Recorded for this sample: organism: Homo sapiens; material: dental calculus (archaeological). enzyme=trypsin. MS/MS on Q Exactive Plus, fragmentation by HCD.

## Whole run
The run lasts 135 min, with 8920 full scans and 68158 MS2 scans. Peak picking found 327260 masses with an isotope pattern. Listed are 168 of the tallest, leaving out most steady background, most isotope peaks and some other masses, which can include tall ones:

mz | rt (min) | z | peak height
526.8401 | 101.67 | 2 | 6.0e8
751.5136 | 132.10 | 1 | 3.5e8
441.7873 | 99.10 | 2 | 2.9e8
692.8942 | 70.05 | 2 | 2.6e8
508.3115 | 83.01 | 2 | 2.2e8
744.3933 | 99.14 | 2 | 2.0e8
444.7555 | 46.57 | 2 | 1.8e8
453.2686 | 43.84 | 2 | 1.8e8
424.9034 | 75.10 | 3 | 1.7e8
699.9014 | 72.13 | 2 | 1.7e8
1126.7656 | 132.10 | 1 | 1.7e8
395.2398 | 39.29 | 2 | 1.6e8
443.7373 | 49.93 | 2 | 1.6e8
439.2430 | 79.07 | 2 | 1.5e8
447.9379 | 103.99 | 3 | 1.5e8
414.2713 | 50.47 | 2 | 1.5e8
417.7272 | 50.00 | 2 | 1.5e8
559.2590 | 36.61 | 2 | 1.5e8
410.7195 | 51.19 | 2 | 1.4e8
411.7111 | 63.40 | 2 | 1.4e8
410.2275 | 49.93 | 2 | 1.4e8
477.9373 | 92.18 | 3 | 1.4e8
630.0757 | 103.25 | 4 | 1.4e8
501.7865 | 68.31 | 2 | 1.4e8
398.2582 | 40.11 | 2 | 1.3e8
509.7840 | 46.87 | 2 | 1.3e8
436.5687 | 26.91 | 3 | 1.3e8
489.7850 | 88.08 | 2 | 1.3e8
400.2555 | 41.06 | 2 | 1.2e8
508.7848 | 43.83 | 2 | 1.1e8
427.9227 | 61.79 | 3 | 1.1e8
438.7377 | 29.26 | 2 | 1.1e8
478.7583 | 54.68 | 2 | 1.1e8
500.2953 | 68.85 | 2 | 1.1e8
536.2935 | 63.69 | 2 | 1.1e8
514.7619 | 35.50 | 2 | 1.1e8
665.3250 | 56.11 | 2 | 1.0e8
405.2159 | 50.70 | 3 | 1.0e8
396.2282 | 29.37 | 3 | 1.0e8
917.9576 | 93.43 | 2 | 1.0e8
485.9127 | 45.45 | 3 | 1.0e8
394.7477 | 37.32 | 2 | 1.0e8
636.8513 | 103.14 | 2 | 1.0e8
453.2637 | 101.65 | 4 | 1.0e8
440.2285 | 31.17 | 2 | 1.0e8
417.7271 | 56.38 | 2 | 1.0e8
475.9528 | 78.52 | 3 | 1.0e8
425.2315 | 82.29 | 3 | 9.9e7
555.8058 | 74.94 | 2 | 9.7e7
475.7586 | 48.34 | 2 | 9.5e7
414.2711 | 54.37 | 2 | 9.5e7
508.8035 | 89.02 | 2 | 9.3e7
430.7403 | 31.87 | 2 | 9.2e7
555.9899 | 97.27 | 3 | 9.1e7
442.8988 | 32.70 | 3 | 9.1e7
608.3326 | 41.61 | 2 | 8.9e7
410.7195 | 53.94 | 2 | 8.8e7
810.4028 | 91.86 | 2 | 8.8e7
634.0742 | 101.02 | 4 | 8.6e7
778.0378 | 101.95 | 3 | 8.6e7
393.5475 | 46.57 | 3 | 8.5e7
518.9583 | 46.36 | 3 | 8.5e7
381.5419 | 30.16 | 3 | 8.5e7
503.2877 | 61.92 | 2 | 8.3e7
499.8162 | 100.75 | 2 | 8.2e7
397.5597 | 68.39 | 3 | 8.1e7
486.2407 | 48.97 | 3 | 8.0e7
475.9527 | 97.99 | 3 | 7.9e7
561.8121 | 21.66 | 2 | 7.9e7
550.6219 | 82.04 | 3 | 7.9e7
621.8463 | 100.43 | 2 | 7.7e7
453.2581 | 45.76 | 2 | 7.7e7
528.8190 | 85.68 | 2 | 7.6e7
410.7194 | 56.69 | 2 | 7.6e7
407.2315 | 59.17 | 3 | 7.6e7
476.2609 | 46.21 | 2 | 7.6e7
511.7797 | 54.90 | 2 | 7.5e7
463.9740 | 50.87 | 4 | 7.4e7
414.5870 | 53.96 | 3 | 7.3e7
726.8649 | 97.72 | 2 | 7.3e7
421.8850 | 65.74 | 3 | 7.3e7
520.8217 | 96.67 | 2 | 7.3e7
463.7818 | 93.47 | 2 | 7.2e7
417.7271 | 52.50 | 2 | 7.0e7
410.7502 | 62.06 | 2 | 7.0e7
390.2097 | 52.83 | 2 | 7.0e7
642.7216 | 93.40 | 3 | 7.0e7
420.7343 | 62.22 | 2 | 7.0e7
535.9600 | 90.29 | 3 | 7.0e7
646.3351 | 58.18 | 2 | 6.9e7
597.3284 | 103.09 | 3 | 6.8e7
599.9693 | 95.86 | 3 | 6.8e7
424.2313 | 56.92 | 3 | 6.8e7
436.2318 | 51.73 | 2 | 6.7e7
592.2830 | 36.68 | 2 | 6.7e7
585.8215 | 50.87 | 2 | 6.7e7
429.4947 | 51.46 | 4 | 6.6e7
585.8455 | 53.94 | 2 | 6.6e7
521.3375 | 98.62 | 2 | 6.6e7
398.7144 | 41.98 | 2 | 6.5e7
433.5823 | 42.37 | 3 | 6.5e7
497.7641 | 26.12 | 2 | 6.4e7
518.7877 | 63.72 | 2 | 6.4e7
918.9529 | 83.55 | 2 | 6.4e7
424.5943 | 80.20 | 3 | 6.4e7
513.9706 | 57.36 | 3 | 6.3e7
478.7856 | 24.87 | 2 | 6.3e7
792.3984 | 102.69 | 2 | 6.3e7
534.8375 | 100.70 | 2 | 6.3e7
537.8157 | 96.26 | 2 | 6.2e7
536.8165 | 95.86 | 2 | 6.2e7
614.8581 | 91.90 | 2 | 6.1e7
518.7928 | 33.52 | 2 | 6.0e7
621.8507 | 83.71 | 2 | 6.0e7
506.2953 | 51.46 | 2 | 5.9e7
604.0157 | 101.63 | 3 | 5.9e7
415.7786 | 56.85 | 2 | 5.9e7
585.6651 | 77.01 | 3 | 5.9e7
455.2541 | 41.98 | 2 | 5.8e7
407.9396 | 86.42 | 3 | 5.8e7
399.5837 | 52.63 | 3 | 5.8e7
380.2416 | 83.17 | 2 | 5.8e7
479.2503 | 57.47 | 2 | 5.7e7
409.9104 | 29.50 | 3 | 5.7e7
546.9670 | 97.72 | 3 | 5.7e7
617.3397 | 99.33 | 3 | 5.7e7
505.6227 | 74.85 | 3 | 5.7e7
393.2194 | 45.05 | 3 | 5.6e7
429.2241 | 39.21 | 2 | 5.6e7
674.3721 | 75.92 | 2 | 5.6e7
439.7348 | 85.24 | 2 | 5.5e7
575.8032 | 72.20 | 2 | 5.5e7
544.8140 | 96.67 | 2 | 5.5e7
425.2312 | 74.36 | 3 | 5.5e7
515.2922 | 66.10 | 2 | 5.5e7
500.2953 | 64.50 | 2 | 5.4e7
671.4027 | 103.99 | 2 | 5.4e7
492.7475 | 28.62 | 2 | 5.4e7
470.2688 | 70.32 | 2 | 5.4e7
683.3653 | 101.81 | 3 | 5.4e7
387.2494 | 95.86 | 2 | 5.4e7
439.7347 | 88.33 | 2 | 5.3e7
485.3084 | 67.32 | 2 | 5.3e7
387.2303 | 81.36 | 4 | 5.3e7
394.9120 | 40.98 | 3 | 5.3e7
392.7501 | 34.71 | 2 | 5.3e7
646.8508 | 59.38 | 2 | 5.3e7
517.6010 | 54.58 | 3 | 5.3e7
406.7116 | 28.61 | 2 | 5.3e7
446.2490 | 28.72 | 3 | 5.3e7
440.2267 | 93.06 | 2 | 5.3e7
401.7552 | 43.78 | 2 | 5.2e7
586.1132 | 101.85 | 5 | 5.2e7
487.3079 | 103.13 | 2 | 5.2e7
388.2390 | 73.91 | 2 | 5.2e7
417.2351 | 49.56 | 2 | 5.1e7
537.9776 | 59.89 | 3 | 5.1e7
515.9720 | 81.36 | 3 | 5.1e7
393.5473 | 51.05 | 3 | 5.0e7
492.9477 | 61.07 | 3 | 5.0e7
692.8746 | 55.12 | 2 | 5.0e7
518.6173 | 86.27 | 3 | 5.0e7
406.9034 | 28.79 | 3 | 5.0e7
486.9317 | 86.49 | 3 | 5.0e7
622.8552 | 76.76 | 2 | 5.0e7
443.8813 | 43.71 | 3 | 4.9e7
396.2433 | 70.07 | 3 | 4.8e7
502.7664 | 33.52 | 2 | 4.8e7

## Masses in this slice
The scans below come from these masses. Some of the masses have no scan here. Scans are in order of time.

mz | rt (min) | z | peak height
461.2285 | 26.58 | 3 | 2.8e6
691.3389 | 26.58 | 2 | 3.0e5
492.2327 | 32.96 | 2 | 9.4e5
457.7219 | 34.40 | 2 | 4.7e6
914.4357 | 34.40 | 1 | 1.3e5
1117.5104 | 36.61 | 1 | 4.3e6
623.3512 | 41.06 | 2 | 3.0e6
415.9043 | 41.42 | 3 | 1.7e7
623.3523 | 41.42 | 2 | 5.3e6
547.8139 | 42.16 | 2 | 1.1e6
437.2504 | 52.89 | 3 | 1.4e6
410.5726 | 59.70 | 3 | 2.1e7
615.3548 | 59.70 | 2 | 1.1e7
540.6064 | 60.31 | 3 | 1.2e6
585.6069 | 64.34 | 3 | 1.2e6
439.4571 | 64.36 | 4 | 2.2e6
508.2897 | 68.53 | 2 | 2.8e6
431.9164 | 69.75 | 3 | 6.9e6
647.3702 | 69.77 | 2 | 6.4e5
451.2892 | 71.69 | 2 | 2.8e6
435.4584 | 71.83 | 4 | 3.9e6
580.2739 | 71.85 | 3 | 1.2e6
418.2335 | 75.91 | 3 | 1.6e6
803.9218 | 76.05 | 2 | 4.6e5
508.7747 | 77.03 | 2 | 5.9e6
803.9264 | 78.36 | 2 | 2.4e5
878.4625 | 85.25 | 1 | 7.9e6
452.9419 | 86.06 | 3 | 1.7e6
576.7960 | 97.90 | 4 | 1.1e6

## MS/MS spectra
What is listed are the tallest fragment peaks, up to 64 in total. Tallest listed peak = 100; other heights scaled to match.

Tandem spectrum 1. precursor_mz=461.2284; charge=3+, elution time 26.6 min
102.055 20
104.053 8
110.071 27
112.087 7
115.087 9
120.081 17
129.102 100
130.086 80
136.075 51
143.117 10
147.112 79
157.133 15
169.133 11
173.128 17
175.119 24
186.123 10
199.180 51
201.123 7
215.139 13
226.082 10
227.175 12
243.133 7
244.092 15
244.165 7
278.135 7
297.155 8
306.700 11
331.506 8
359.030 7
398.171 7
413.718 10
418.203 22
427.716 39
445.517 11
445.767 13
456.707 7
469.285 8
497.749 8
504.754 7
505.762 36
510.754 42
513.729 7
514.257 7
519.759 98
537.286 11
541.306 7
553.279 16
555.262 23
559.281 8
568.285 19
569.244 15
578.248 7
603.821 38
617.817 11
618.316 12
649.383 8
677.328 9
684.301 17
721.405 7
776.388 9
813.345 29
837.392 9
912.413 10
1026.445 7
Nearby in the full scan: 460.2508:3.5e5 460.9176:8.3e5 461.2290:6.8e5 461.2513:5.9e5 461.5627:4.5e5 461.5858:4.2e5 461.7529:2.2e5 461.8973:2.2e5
Sequence: IIENVEEHGGER [0.99]
What each peak is: 175.119 y1 | 418.203 y4 | 555.262 y5 | 278.135 y5 2+ | 684.301 y6 | 813.345 y7 | 912.413 y8 | 456.707 y8 2+ | 1026.445 y9 | 513.729 y9 2+ | 578.248 y10 2+ | 227.175 b2 | 398.171 y7-H2O 2+ | 569.244 y10-H2O 2+ | 199.180 a2 | 226.082 internal-GGE-H2O | 244.092 internal-GGE | 102.055 imm E | 110.071 imm H | 112.087 imm R-NH3

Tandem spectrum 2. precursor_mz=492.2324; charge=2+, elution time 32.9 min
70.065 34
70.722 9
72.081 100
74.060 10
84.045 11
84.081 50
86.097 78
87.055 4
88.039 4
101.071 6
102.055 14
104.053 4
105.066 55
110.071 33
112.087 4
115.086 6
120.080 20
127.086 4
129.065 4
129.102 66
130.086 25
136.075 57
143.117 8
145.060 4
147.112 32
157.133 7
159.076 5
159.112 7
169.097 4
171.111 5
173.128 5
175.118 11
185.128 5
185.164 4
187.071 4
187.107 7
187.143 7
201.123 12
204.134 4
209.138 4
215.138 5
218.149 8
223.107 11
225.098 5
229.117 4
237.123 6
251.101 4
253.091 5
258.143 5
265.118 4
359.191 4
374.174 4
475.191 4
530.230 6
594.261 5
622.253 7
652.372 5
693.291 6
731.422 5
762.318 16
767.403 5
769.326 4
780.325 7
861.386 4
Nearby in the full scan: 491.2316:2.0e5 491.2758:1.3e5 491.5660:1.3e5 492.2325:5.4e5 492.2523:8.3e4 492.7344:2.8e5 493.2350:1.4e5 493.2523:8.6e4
Sequence: no peptide assigned

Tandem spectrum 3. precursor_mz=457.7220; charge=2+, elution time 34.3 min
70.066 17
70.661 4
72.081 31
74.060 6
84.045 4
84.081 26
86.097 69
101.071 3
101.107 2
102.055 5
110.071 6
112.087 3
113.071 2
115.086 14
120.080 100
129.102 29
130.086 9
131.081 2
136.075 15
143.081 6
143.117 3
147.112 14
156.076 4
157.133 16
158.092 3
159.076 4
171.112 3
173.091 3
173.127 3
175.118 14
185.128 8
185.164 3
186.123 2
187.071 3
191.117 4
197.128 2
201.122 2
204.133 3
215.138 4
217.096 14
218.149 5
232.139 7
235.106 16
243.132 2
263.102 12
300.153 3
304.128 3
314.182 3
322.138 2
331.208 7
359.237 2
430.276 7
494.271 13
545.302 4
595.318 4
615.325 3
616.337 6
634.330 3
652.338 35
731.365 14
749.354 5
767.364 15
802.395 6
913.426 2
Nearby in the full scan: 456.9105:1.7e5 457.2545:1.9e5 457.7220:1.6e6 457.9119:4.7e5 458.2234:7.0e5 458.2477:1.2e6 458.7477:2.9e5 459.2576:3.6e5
Sequence: FDGTYVGR [0.99]
What each peak is: 175.118 y1 | 232.139 y2 | 331.208 y3 | 494.271 y4 | 595.318 y5 | 652.338 y6 | 767.364 y7 | 263.102 b2 | 158.092 y1-NH3 | 314.182 y3-NH3 | 634.330 y6-H2O | 749.354 y7-H2O | 235.106 a2 | 131.081 internal-GT-CO | 159.076 internal-GT | 304.128 internal-GTY-H2O | 322.138 internal-GTY | 72.081 imm V | 74.060 imm T | 112.087 imm R-NH3 | 120.080 imm F | 136.075 imm Y

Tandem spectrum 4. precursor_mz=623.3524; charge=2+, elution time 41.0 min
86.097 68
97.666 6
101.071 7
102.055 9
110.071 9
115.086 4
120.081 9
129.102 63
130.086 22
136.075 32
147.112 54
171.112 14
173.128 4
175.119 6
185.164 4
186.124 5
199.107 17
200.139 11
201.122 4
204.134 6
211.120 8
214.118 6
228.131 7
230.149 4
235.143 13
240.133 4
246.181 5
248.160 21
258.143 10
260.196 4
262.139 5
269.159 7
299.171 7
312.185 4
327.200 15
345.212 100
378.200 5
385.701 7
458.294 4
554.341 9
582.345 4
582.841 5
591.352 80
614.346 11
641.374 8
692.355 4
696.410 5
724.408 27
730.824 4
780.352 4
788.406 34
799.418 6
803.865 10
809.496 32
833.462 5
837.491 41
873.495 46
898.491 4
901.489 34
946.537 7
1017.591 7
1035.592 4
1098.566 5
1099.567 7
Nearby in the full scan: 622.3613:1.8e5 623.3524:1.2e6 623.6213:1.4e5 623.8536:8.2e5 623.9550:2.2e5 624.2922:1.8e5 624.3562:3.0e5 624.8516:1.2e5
Sequence: ARAAALSM(ox)IPTK [0.99]
What each peak is: 147.112 y1 | 248.160 y2 | 345.212 y3 | 458.294 y4 | 554.341 b6 | 641.374 b7 | 788.406 b8 | 901.489 b9 | 129.102 y1-H2O | 130.086 y1-NH3 | 230.149 y2-H2O | 327.200 y3-H2O | 211.120 b2-NH3 | 269.159 b6-NH3 2+ | 312.185 b7-H2O 2+ | 724.408 b8-CH4SO | 385.701 b8-H2O 2+ | 837.491 b9-CH4SO | 1035.592 b11-CH4SO | 873.495 a9 | 591.352 precursor-CH4SO 2+ | 614.346 precursor-H2O 2+ | 171.112 internal-PT-CO | 173.128 internal-LS-CO | 199.107 internal-PT | 201.122 internal-LS | 214.118 internal-AAA | 86.097 imm L/I

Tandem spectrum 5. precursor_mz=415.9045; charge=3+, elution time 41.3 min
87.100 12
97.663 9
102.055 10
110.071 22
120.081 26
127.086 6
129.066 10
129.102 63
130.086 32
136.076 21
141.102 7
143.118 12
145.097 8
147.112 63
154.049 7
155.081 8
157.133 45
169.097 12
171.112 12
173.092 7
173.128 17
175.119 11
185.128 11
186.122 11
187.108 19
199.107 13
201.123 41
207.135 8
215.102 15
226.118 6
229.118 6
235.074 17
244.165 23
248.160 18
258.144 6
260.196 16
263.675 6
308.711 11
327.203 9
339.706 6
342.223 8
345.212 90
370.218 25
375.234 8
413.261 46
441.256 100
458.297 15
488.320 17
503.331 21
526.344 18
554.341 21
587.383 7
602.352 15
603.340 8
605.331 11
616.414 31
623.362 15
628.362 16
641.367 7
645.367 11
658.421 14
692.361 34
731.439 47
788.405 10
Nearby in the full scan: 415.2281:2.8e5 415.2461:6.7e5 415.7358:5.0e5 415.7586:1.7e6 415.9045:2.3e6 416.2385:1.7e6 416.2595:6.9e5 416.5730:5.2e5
Same neutral mass as scan 4, at another charge and at about the same time. Shared peaks include scan 4's b6, b7, b8, y1, y2, y3 and y4.
Sequence: ARAAALSM(ox)IPTK [0.99]
What each peak is: 147.112 y1 | 248.160 y2 | 345.212 y3 | 458.297 y4 | 605.331 y5 | 692.361 y6 | 370.218 b4 | 441.256 b5 | 554.341 b6 | 641.367 b7 | 788.405 b8 | 129.102 y1-H2O | 130.086 y1-NH3 | 327.203 y3-H2O | 628.362 y6-CH4SO | 623.362 b7-H2O | 342.223 a4 | 413.261 a5 | 526.344 a6

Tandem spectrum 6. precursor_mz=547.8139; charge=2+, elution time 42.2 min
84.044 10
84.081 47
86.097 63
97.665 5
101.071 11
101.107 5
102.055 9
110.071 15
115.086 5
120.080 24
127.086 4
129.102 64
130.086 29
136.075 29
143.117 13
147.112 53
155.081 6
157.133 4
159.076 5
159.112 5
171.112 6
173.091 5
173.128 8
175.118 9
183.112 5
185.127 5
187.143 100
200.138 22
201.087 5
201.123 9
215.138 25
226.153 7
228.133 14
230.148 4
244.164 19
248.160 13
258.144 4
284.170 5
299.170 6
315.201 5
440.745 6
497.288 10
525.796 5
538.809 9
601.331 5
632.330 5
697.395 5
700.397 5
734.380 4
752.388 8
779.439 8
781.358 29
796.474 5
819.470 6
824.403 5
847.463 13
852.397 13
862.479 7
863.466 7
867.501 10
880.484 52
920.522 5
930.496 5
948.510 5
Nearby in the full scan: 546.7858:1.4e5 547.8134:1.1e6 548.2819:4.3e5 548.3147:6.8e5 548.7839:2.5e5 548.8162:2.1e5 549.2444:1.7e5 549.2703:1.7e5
Sequence: TLTERVFTK [0.99]
What each peak is: 147.112 y1 | 248.160 y2 | 779.439 y6 | 880.484 y7 | 440.745 y7 2+ | 497.288 y8 2+ | 215.138 b2 | 601.331 b5 | 700.397 b6 | 847.463 b7 | 948.510 b8 | 129.102 y1-H2O | 130.086 y1-NH3 | 230.148 y2-H2O | 862.479 y7-H2O | 930.496 b8-H2O | 187.143 a2 | 819.470 a7 | 538.809 precursor-H2O 2+ | 84.044 imm E-H2O | 84.081 imm K-NH3 | 86.097 imm L/I | 101.107 imm K | 102.055 imm E | 120.080 imm F

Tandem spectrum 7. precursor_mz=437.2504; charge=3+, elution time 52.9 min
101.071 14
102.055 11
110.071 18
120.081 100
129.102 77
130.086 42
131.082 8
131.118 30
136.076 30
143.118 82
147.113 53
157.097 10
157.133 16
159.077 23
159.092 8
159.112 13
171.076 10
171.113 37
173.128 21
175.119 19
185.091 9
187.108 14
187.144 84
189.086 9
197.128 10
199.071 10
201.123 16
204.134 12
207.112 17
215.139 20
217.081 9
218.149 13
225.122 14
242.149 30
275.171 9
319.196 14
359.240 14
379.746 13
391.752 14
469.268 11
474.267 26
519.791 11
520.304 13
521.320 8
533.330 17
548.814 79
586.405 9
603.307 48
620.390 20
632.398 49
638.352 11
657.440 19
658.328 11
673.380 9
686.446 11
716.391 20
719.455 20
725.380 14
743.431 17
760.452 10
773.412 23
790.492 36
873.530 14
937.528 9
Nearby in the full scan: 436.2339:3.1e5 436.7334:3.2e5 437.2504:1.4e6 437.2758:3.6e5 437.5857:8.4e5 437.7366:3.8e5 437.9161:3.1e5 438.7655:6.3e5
Sequence: VATTM(ox)AVVRAFK [0.90]
What each peak is: 147.113 y1 | 521.320 y4 | 620.390 y5 | 719.455 y6 | 790.492 y7 | 937.528 y8 | 469.268 y8 2+ | 519.791 y9 2+ | 171.113 b2 | 129.102 y1-H2O | 130.086 y1-NH3 | 873.530 y8-CH4SO | 143.118 a2 | 120.081 imm F

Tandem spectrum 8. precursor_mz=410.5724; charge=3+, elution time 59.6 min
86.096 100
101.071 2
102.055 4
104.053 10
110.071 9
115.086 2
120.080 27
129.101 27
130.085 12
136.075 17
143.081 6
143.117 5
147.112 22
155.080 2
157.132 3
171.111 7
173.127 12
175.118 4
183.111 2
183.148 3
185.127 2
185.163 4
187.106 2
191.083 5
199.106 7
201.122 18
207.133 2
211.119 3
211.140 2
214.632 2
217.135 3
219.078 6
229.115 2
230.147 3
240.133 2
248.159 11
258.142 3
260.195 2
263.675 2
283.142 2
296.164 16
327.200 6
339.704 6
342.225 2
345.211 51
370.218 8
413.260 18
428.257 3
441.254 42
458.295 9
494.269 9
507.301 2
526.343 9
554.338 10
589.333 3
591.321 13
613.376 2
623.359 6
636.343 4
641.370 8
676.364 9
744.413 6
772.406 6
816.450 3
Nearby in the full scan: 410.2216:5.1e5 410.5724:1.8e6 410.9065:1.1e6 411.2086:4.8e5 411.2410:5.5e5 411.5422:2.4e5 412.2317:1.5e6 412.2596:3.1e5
Relative to scan 4, this peptide measures about 15.99 Da lighter. Recurring here: that scan's b6, b7, y1, y2, y3 and y4. Moved by the same mass: scan 4's b8 to 772.406.
Sequence: ARAAALSMIPTK [0.99]
What each peak is: 147.112 y1 | 248.159 y2 | 345.211 y3 | 458.295 y4 | 589.333 y5 | 676.364 y6 | 370.218 b4 | 441.254 b5 | 554.338 b6 | 641.370 b7 | 772.406 b8 | 129.101 y1-H2O | 130.085 y1-NH3 | 230.147 y2-H2O | 327.200 y3-H2O | 211.119 b2-NH3 | 623.359 b7-H2O | 342.225 a4 | 413.260 a5 | 526.343 a6 | 613.376 a7 | 744.413 a8 | 115.086 internal-AA-CO | 143.081 internal-AA | 157.132 internal-AL-CO | 171.111 internal-PT-CO | 173.127 internal-LS-CO | 183.111 internal-LS-H2O | 185.127 internal-AL | 191.083 internal-SM-CO | 199.106 internal-PT | 201.122 internal-LS | 219.078 internal-SM | 86.096 imm L/I | 104.053 imm M

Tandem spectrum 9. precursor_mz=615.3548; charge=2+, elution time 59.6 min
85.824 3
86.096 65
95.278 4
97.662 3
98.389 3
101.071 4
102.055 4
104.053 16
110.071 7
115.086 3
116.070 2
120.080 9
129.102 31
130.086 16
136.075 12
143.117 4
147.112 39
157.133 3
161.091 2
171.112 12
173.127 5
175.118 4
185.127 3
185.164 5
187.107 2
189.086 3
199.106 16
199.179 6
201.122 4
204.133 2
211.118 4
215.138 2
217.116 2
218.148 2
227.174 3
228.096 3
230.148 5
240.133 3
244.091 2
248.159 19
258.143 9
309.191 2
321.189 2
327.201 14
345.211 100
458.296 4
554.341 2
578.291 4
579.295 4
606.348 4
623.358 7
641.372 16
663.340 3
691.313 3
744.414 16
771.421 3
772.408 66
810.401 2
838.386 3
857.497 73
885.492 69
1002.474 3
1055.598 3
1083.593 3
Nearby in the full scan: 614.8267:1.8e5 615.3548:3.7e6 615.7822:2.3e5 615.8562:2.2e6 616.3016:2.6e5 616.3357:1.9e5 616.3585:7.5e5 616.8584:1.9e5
Same neutral mass as scan 8, at another charge and at about the same time. The peaks in common include that scan's b6, b7, b8, y1, y2, y3 and y4.
Sequence: ARAAALSMIPTK [0.99]
What each peak is: 147.112 y1 | 248.159 y2 | 345.211 y3 | 458.296 y4 | 554.341 b6 | 641.372 b7 | 321.189 b7 2+ | 772.408 b8 | 885.492 b9 | 1083.593 b11 | 129.102 y1-H2O | 130.086 y1-NH3 | 230.148 y2-H2O | 327.201 y3-H2O | 211.118 b2-NH3 | 623.358 b7-H2O | 744.414 a8 | 857.497 a9 | 1055.598 a11 | 606.348 precursor-H2O 2+ | 157.133 internal-AL-CO | 171.112 internal-PT-CO | 173.127 internal-LS-CO | 185.127 internal-AL | 199.106 internal-PT | 201.122 internal-LS | 86.096 imm L/I | 104.053 imm M

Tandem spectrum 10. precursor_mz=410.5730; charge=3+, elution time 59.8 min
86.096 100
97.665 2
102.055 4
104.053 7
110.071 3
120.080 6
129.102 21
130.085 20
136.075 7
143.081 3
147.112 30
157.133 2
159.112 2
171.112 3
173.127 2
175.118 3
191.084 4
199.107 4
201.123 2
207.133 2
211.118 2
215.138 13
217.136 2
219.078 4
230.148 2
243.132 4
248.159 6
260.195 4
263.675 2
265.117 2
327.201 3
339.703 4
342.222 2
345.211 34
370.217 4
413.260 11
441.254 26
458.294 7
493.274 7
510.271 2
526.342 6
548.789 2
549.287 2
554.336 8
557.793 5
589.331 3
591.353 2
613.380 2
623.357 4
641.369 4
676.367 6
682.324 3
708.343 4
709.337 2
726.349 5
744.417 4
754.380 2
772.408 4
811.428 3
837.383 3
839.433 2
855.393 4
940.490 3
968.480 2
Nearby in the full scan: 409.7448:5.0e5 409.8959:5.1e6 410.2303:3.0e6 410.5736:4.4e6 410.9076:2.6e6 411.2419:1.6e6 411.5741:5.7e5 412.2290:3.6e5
Same precursor as scan 8 and at about the same time. Shared peaks include that scan's b7, b8, y1, y2, y3, y4, y5 and y6.
Sequence: ARAAALSMIPTK [0.99]
What each peak is: 147.112 y1 | 248.159 y2 | 345.211 y3 | 458.294 y4 | 589.331 y5 | 676.367 y6 | 370.217 b4 | 441.254 b5 | 554.336 b6 | 641.369 b7 | 772.408 b8 | 129.102 y1-H2O | 130.085 y1-NH3 | 230.148 y2-H2O | 327.201 y3-H2O | 493.274 y10-NH3 2+ | 211.118 b2-NH3 | 623.357 b7-H2O | 342.222 a4 | 413.260 a5 | 526.342 a6 | 744.417 a8 | 143.081 internal-AA | 171.112 internal-PT-CO | 173.127 internal-LS-CO | 191.084 internal-SM-CO | 199.107 internal-PT | 201.123 internal-LS | 219.078 internal-SM | 86.096 imm L/I | 104.053 imm M

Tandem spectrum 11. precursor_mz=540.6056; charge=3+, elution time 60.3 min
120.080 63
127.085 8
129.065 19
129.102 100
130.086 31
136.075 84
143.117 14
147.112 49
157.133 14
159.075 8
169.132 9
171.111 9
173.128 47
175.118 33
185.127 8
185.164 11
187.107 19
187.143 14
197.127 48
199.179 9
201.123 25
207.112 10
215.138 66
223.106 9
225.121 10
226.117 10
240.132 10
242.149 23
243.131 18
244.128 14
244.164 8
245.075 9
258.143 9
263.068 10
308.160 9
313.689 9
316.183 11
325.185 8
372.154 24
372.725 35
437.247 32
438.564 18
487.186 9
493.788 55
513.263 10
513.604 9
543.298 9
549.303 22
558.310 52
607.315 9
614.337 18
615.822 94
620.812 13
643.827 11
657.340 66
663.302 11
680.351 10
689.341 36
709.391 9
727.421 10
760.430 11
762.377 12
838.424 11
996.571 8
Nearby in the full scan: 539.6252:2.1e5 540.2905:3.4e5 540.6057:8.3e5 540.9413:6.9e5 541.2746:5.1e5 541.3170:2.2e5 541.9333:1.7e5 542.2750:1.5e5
Sequence: EIM(ox)DELEIAQTRR [0.99]
What each peak is: 175.118 y1 | 316.183 y5 2+ | 372.725 y6 2+ | 437.247 y7 2+ | 493.788 y8 2+ | 558.310 y9 2+ | 615.822 y10 2+ | 689.341 y11 2+ | 243.131 b2 | 543.298 y4-NH3 | 614.337 y5-NH3 | 727.421 y6-NH3 | 549.303 y9-H2O 2+ | 607.315 y10-NH3 2+ | 657.340 y11-CH4SO 2+ | 225.121 b2-H2O | 372.154 b3-H2O | 487.186 b4-H2O | 215.138 a2

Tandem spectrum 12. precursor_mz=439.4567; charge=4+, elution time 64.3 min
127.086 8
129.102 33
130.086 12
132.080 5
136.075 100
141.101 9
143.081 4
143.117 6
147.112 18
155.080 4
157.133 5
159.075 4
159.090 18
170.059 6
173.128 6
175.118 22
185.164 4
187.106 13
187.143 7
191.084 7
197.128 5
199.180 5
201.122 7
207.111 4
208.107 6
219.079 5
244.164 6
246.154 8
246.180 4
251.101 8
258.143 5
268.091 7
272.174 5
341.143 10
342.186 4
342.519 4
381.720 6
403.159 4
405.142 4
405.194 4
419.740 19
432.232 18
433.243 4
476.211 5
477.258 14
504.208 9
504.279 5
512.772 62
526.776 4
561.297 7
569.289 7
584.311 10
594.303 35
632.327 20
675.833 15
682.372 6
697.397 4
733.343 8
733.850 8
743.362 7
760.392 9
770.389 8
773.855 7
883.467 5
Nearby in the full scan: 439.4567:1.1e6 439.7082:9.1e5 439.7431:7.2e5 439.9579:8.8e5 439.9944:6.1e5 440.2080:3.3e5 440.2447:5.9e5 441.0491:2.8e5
Sequence: M(ox)AADYYADRLHWAR [0.99]
What each peak is: 175.118 y1 | 246.154 y2 | 432.232 y3 | 569.289 y4 | 682.372 y5 | 419.740 y6 2+ | 477.258 y7 2+ | 512.772 y8 2+ | 342.186 y8 3+ | 594.303 y9 2+ | 675.833 y10 2+ | 733.343 y11 2+ | 219.079 b2 | 405.142 b4 | 208.107 y3-NH3 2+ | 155.080 b2-CH4SO | 341.143 b4-CH4SO | 504.208 b5-CH4SO | 191.084 a2 | 143.081 internal-AA | 136.075 imm Y | 159.090 imm W | 342.519 y8 3+ iso1 | 733.850 y11 2+ iso1

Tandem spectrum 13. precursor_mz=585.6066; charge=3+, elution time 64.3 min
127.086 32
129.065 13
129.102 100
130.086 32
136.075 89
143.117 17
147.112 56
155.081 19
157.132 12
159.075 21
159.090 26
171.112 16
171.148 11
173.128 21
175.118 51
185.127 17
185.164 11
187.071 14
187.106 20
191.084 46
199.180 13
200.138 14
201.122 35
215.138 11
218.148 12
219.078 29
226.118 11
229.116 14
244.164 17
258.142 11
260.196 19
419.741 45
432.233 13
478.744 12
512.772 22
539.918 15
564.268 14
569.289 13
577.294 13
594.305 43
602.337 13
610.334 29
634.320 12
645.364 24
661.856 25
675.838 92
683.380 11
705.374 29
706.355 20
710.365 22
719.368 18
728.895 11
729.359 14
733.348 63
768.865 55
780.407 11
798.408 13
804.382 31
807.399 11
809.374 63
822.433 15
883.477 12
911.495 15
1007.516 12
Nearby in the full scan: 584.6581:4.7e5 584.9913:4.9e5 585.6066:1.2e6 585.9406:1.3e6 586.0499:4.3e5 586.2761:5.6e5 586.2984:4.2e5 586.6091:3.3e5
Same neutral mass as scan 12, at another charge and at about the same time. Shared peaks include that scan's y1, y3, y4, y6 2+, y8 2+, y9 2+, y10 2+ and y11 2+.
Sequence: M(ox)AADYYADRLHWAR [0.99]
What each peak is: 175.118 y1 | 432.233 y3 | 569.289 y4 | 419.741 y6 2+ | 512.772 y8 2+ | 594.305 y9 2+ | 675.838 y10 2+ | 733.348 y11 2+ | 768.865 y12 2+ | 804.382 y13 2+ | 219.078 b2 | 1007.516 y8-NH3 | 155.081 b2-CH4SO | 226.118 b3-CH4SO | 191.084 a2 | 564.268 precursor-CH4SO 3+ | 136.075 imm Y | 159.090 imm W

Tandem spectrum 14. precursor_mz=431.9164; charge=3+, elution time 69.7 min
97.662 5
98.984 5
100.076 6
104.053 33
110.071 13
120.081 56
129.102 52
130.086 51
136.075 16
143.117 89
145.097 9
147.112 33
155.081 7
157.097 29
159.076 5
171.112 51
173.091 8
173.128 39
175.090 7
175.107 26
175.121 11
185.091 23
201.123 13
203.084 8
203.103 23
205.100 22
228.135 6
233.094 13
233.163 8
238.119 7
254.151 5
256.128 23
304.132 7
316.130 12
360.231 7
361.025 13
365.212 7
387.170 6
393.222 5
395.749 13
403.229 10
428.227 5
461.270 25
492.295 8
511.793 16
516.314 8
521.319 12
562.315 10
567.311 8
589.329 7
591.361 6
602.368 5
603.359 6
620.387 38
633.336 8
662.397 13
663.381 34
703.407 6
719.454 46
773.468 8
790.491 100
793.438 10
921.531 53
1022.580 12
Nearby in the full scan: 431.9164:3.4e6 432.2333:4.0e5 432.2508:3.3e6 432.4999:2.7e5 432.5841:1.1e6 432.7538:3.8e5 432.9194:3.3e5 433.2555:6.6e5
Compared with scan 7, this peptide measures about 16.00 Da lighter. Recurring here: that scan's b2, y1, y4, y5, y6 and y7. Moved by the same mass, divided by the ion's charge: scan 7's y8 to 921.531, y8 2+ to 461.270, y9 2+ to 511.793.
Sequence: VATTMAVVRAFK [0.99]
What each peak is: 147.112 y1 | 521.319 y4 | 620.387 y5 | 719.454 y6 | 360.231 y6 2+ | 790.491 y7 | 395.749 y7 2+ | 921.531 y8 | 461.270 y8 2+ | 1022.580 y9 | 511.793 y9 2+ | 562.315 y10 2+ | 171.112 b2 | 129.102 y1-H2O | 130.086 y1-NH3 | 603.359 y5-NH3 | 773.468 y7-NH3 | 254.151 b3-H2O | 143.117 a2 | 145.097 internal-AT-CO | 155.081 internal-AT-H2O | 173.091 internal-AT | 175.090 internal-MA-CO | 175.107 internal-TT-CO | 185.091 internal-TT-H2O | 203.084 internal-MA | 203.103 internal-TT | 205.100 internal-TM-CO | 233.094 internal-TM | 304.132 internal-TMA | 104.053 imm M | 120.081 imm F

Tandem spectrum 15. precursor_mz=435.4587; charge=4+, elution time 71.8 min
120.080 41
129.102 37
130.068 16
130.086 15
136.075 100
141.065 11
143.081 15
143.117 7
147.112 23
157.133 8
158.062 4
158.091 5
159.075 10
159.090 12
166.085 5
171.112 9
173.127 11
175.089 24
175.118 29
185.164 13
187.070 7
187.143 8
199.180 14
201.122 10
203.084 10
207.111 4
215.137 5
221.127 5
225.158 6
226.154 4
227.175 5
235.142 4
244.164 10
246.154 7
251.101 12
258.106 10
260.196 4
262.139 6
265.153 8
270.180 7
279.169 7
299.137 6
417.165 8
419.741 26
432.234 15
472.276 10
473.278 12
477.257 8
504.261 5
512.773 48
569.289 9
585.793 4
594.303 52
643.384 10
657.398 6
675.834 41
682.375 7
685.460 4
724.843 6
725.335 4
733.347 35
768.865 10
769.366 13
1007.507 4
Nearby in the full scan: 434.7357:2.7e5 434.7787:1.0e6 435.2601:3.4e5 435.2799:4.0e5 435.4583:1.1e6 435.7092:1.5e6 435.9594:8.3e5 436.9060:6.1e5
Against scan 12, this peptide measures about 15.99 Da lighter. The peaks in common include scan 12's y4, y5, y6 2+, y7 2+, y8 2+, y9 2+, y10 2+ and y11 2+. Moved by the same mass: scan 12's b2 to 203.084.
Sequence: MAADYYADRLHWAR [0.99]
What each peak is: 175.118 y1 | 246.154 y2 | 432.234 y3 | 569.289 y4 | 682.375 y5 | 419.741 y6 2+ | 477.257 y7 2+ | 512.773 y8 2+ | 594.303 y9 2+ | 675.834 y10 2+ | 733.347 y11 2+ | 768.865 y12 2+ | 203.084 b2 | 158.091 y1-NH3 | 1007.507 y8-NH3 | 504.261 y8-NH3 2+ | 585.793 y9-NH3 2+ | 175.089 a2 | 143.081 internal-AA | 159.075 internal-AD-CO | 187.070 internal-AD | 258.106 internal-AAD | 136.075 imm Y | 159.090 imm W | 769.366 y12 2+ iso1

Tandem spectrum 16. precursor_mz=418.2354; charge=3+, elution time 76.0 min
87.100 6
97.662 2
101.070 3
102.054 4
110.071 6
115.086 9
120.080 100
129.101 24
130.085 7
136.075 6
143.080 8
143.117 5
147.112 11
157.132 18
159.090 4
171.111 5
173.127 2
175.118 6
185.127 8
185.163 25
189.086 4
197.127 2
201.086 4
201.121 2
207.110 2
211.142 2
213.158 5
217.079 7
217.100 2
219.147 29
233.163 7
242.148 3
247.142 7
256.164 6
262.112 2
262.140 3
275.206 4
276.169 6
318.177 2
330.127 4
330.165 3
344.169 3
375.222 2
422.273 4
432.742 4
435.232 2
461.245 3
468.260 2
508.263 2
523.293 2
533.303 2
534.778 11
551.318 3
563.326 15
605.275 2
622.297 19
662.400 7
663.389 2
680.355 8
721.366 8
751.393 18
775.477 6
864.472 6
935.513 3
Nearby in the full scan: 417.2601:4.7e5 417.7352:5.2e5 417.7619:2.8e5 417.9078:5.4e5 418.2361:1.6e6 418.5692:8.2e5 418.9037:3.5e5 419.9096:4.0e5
Sequence: GLFALYPKTN(deam)K [0.98]
What each peak is: 147.112 y1 | 262.140 y2 | 751.393 y6 | 864.472 y7 | 432.742 y7 2+ | 935.513 y8 | 468.260 y8 2+ | 171.111 b2 | 318.177 b3 | 129.101 y1-H2O | 130.085 y1-NH3 | 143.117 a2 | 120.080 imm F | 136.075 imm Y

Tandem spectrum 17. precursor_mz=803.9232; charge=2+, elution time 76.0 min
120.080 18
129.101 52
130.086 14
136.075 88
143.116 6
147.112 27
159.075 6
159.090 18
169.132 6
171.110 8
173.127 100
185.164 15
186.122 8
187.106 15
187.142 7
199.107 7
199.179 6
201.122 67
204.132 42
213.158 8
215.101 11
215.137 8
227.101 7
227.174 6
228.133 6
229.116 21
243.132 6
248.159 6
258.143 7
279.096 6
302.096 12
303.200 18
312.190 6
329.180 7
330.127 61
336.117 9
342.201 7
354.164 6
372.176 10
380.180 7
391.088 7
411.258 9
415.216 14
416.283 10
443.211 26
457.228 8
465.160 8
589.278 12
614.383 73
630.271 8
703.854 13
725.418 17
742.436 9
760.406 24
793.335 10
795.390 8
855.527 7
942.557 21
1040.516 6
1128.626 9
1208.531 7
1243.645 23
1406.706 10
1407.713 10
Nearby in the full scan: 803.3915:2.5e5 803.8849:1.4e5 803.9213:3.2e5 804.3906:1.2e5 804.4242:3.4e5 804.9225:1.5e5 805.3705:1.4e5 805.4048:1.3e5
Sequence: TVYDGESLQPTLVGK [0.99]
What each peak is: 147.112 y1 | 204.132 y2 | 303.200 y3 | 416.283 y4 | 614.383 y6 | 742.436 y7 | 855.527 y8 | 942.557 y9 | 1128.626 y11 | 1243.645 y12 | 1406.706 y13 | 703.854 y13 2+ | 201.122 b2 | 129.101 y1-H2O | 130.086 y1-NH3 | 186.122 y2-H2O | 187.106 y2-NH3 | 725.418 y7-NH3 | 173.127 a2 | 171.110 internal-PT-CO | 185.164 internal-LV-CO | 187.142 internal-TL-CO | 199.107 internal-PT | 213.158 internal-LV | 215.137 internal-TL | 279.096 internal-YD | 302.096 internal-DGE | 312.190 internal-PTL | 329.180 internal-SLQ | 336.117 internal-YDG | 411.258 internal-PTLV | 465.160 internal-YDGE | 136.075 imm Y | 1407.713 y13 iso1

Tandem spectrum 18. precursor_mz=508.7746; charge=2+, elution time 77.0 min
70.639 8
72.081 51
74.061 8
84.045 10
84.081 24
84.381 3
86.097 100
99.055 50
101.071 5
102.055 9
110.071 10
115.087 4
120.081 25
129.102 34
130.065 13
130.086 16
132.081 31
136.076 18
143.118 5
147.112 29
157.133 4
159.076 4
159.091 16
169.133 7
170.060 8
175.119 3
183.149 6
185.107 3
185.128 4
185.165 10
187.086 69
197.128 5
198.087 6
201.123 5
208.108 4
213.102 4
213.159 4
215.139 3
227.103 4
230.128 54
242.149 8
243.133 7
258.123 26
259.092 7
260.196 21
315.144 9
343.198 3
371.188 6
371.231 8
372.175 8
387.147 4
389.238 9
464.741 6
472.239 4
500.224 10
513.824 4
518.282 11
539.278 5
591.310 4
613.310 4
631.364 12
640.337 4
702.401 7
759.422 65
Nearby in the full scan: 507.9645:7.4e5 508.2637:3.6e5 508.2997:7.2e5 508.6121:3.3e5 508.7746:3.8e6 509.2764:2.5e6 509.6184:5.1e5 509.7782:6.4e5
Sequence: AWGAIEELK [0.99]
What each peak is: 147.112 y1 | 260.196 y2 | 389.238 y3 | 518.282 y4 | 631.364 y5 | 702.401 y6 | 759.422 y7 | 258.123 b2 | 315.144 b3 | 129.102 y1-H2O | 130.086 y1-NH3 | 371.231 y3-H2O | 464.741 y8-NH3 2+ | 230.128 a2 | 157.133 internal-AI-CO | 185.128 internal-AI | 215.139 internal-IE-CO | 242.149 internal-GAI | 243.133 internal-IE | 259.092 internal-EE | 371.188 internal-GAIE | 372.175 internal-IEE | 84.045 imm E-H2O | 84.081 imm K-NH3 | 86.097 imm L/I | 102.055 imm E | 159.091 imm W

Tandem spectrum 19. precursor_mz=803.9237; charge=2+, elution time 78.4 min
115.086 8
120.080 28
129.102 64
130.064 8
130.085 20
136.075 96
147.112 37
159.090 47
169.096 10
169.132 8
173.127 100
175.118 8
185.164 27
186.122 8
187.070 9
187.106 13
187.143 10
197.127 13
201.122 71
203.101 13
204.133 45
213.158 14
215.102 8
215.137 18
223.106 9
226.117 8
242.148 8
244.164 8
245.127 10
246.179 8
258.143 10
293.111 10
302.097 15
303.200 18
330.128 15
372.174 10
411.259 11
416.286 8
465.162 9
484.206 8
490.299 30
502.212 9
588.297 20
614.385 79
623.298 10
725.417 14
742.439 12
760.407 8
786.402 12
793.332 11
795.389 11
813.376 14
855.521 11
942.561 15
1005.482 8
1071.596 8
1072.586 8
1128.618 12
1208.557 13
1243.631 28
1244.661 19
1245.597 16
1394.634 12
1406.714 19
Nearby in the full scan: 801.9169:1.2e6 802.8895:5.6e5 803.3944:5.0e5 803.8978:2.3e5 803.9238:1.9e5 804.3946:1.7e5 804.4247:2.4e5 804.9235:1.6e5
Same precursor as scan 17, but 2 min later. Recurring here: scan 17's y4, y6, y7, y8, y9, y11, y12 and y13.
Sequence: TVYDGESLQPTLVGK [0.99]
What each peak is: 147.112 y1 | 204.133 y2 | 303.200 y3 | 416.286 y4 | 614.385 y6 | 742.439 y7 | 855.521 y8 | 942.561 y9 | 1071.596 y10 | 1128.618 y11 | 1243.631 y12 | 1406.714 y13 | 201.122 b2 | 129.102 y1-H2O | 130.085 y1-NH3 | 186.122 y2-H2O | 187.106 y2-NH3 | 725.417 y7-NH3 | 173.127 a2 | 185.164 internal-LV-CO | 187.070 internal-GE | 187.143 internal-TL-CO | 197.127 internal-TL-H2O | 213.158 internal-LV | 215.137 internal-TL | 226.117 internal-QP | 242.148 internal-LQ | 302.097 internal-DGE | 411.259 internal-PTLV | 465.162 internal-YDGE | 136.075 imm Y

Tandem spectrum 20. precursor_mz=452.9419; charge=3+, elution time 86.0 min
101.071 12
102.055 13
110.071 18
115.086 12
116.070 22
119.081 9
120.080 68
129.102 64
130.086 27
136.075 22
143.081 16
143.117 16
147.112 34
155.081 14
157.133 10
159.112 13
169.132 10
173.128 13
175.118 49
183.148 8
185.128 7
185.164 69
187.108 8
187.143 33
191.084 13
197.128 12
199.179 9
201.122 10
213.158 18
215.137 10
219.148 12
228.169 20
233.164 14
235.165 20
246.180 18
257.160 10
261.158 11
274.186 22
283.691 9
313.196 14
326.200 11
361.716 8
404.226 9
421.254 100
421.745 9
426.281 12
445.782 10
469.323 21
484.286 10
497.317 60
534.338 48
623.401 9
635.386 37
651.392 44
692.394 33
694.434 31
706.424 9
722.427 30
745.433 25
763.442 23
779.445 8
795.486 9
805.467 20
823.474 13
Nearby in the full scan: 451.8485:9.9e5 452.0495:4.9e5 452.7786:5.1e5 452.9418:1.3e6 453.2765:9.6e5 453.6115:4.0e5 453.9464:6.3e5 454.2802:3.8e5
Sequence: GVRLAPGATLFVR [0.99]
What each peak is: 175.118 y1 | 274.186 y2 | 421.254 y3 | 534.338 y4 | 635.386 y5 | 706.424 y6 | 763.442 y7 | 313.196 b3 | 426.281 b4 | 497.317 b5 | 651.392 b7 | 326.200 b7 2+ | 722.427 b8 | 361.716 b8 2+ | 823.474 b9 | 257.160 y2-NH3 | 404.226 y3-NH3 | 745.433 y7-H2O | 421.745 y8-H2O 2+ | 805.467 b9-H2O | 129.102 a2 | 469.323 a5 | 623.401 a7 | 694.434 a8 | 795.486 a9 | 155.081 internal-PG | 157.133 internal-LA-CO | 185.128 internal-LA | 187.143 internal-TL-CO | 197.128 internal-TL-H2O | 215.137 internal-TL | 233.164 internal-LF-CO | 261.158 internal-LF | 120.080 imm F

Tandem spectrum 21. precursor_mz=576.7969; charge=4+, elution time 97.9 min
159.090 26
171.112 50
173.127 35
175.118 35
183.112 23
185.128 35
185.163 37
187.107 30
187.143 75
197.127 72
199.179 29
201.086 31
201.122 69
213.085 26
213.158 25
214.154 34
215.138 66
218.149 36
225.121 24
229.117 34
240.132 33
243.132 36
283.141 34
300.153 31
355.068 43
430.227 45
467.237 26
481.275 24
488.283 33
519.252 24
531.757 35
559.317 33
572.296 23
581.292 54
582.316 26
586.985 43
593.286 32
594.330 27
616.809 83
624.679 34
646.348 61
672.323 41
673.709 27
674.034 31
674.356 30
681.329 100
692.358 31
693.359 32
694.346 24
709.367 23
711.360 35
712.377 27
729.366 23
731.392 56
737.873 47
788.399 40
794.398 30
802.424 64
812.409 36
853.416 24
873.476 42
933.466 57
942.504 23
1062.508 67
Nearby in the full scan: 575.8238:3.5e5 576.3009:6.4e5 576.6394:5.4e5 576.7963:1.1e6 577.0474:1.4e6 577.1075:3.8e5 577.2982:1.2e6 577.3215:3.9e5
Sequence: QIGSLTETLEAVEMAHRAGYK [0.99]
What each peak is: 594.330 y5 | 731.392 y6 | 802.424 y7 | 933.466 y8 | 467.237 y8 2+ | 1062.508 y9 | 531.757 y9 2+ | 581.292 y10 2+ | 616.809 y11 2+ | 681.329 y12 2+ | 737.873 y13 2+ | 788.399 y14 2+ | 729.366 b7 | 672.323 y12-H2O 2+ | 225.121 b2-NH3 | 481.275 b5-H2O | 582.316 b6-H2O | 711.360 b7-H2O | 812.409 b8-H2O | 214.154 a2 | 572.296 precursor-H2O 4+ | 300.153 internal-EAV

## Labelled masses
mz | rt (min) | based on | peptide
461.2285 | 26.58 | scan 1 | IIENVEEHGGER
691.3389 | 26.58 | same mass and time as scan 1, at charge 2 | IIENVEEHGGER
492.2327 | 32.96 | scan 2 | not assigned
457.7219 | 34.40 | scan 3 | FDGTYVGR
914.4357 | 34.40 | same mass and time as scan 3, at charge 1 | FDGTYVGR
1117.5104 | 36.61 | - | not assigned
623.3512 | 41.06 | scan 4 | ARAAALSM(ox)IPTK
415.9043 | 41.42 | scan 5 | ARAAALSM(ox)IPTK
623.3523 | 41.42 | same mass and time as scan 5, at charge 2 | ARAAALSM(ox)IPTK
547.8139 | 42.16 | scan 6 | TLTERVFTK
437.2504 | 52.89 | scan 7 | VATTM(ox)AVVRAFK
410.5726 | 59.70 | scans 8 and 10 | ARAAALSMIPTK
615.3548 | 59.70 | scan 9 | ARAAALSMIPTK
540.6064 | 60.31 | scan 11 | EIM(ox)DELEIAQTRR
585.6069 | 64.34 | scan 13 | M(ox)AADYYADRLHWAR
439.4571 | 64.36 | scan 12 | M(ox)AADYYADRLHWAR
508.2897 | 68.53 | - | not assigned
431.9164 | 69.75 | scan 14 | VATTMAVVRAFK
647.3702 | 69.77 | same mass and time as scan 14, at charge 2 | VATTMAVVRAFK
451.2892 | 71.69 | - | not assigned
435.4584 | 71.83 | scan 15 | MAADYYADRLHWAR
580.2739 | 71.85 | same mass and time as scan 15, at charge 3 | MAADYYADRLHWAR
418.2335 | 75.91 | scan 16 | GLFALYPKTN(deam)K
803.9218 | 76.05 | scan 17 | TVYDGESLQPTLVGK
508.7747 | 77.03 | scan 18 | AWGAIEELK
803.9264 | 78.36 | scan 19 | TVYDGESLQPTLVGK
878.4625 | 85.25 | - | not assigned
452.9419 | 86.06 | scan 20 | GVRLAPGATLFVR
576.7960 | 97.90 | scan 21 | QIGSLTETLEAVEMAHRAGYK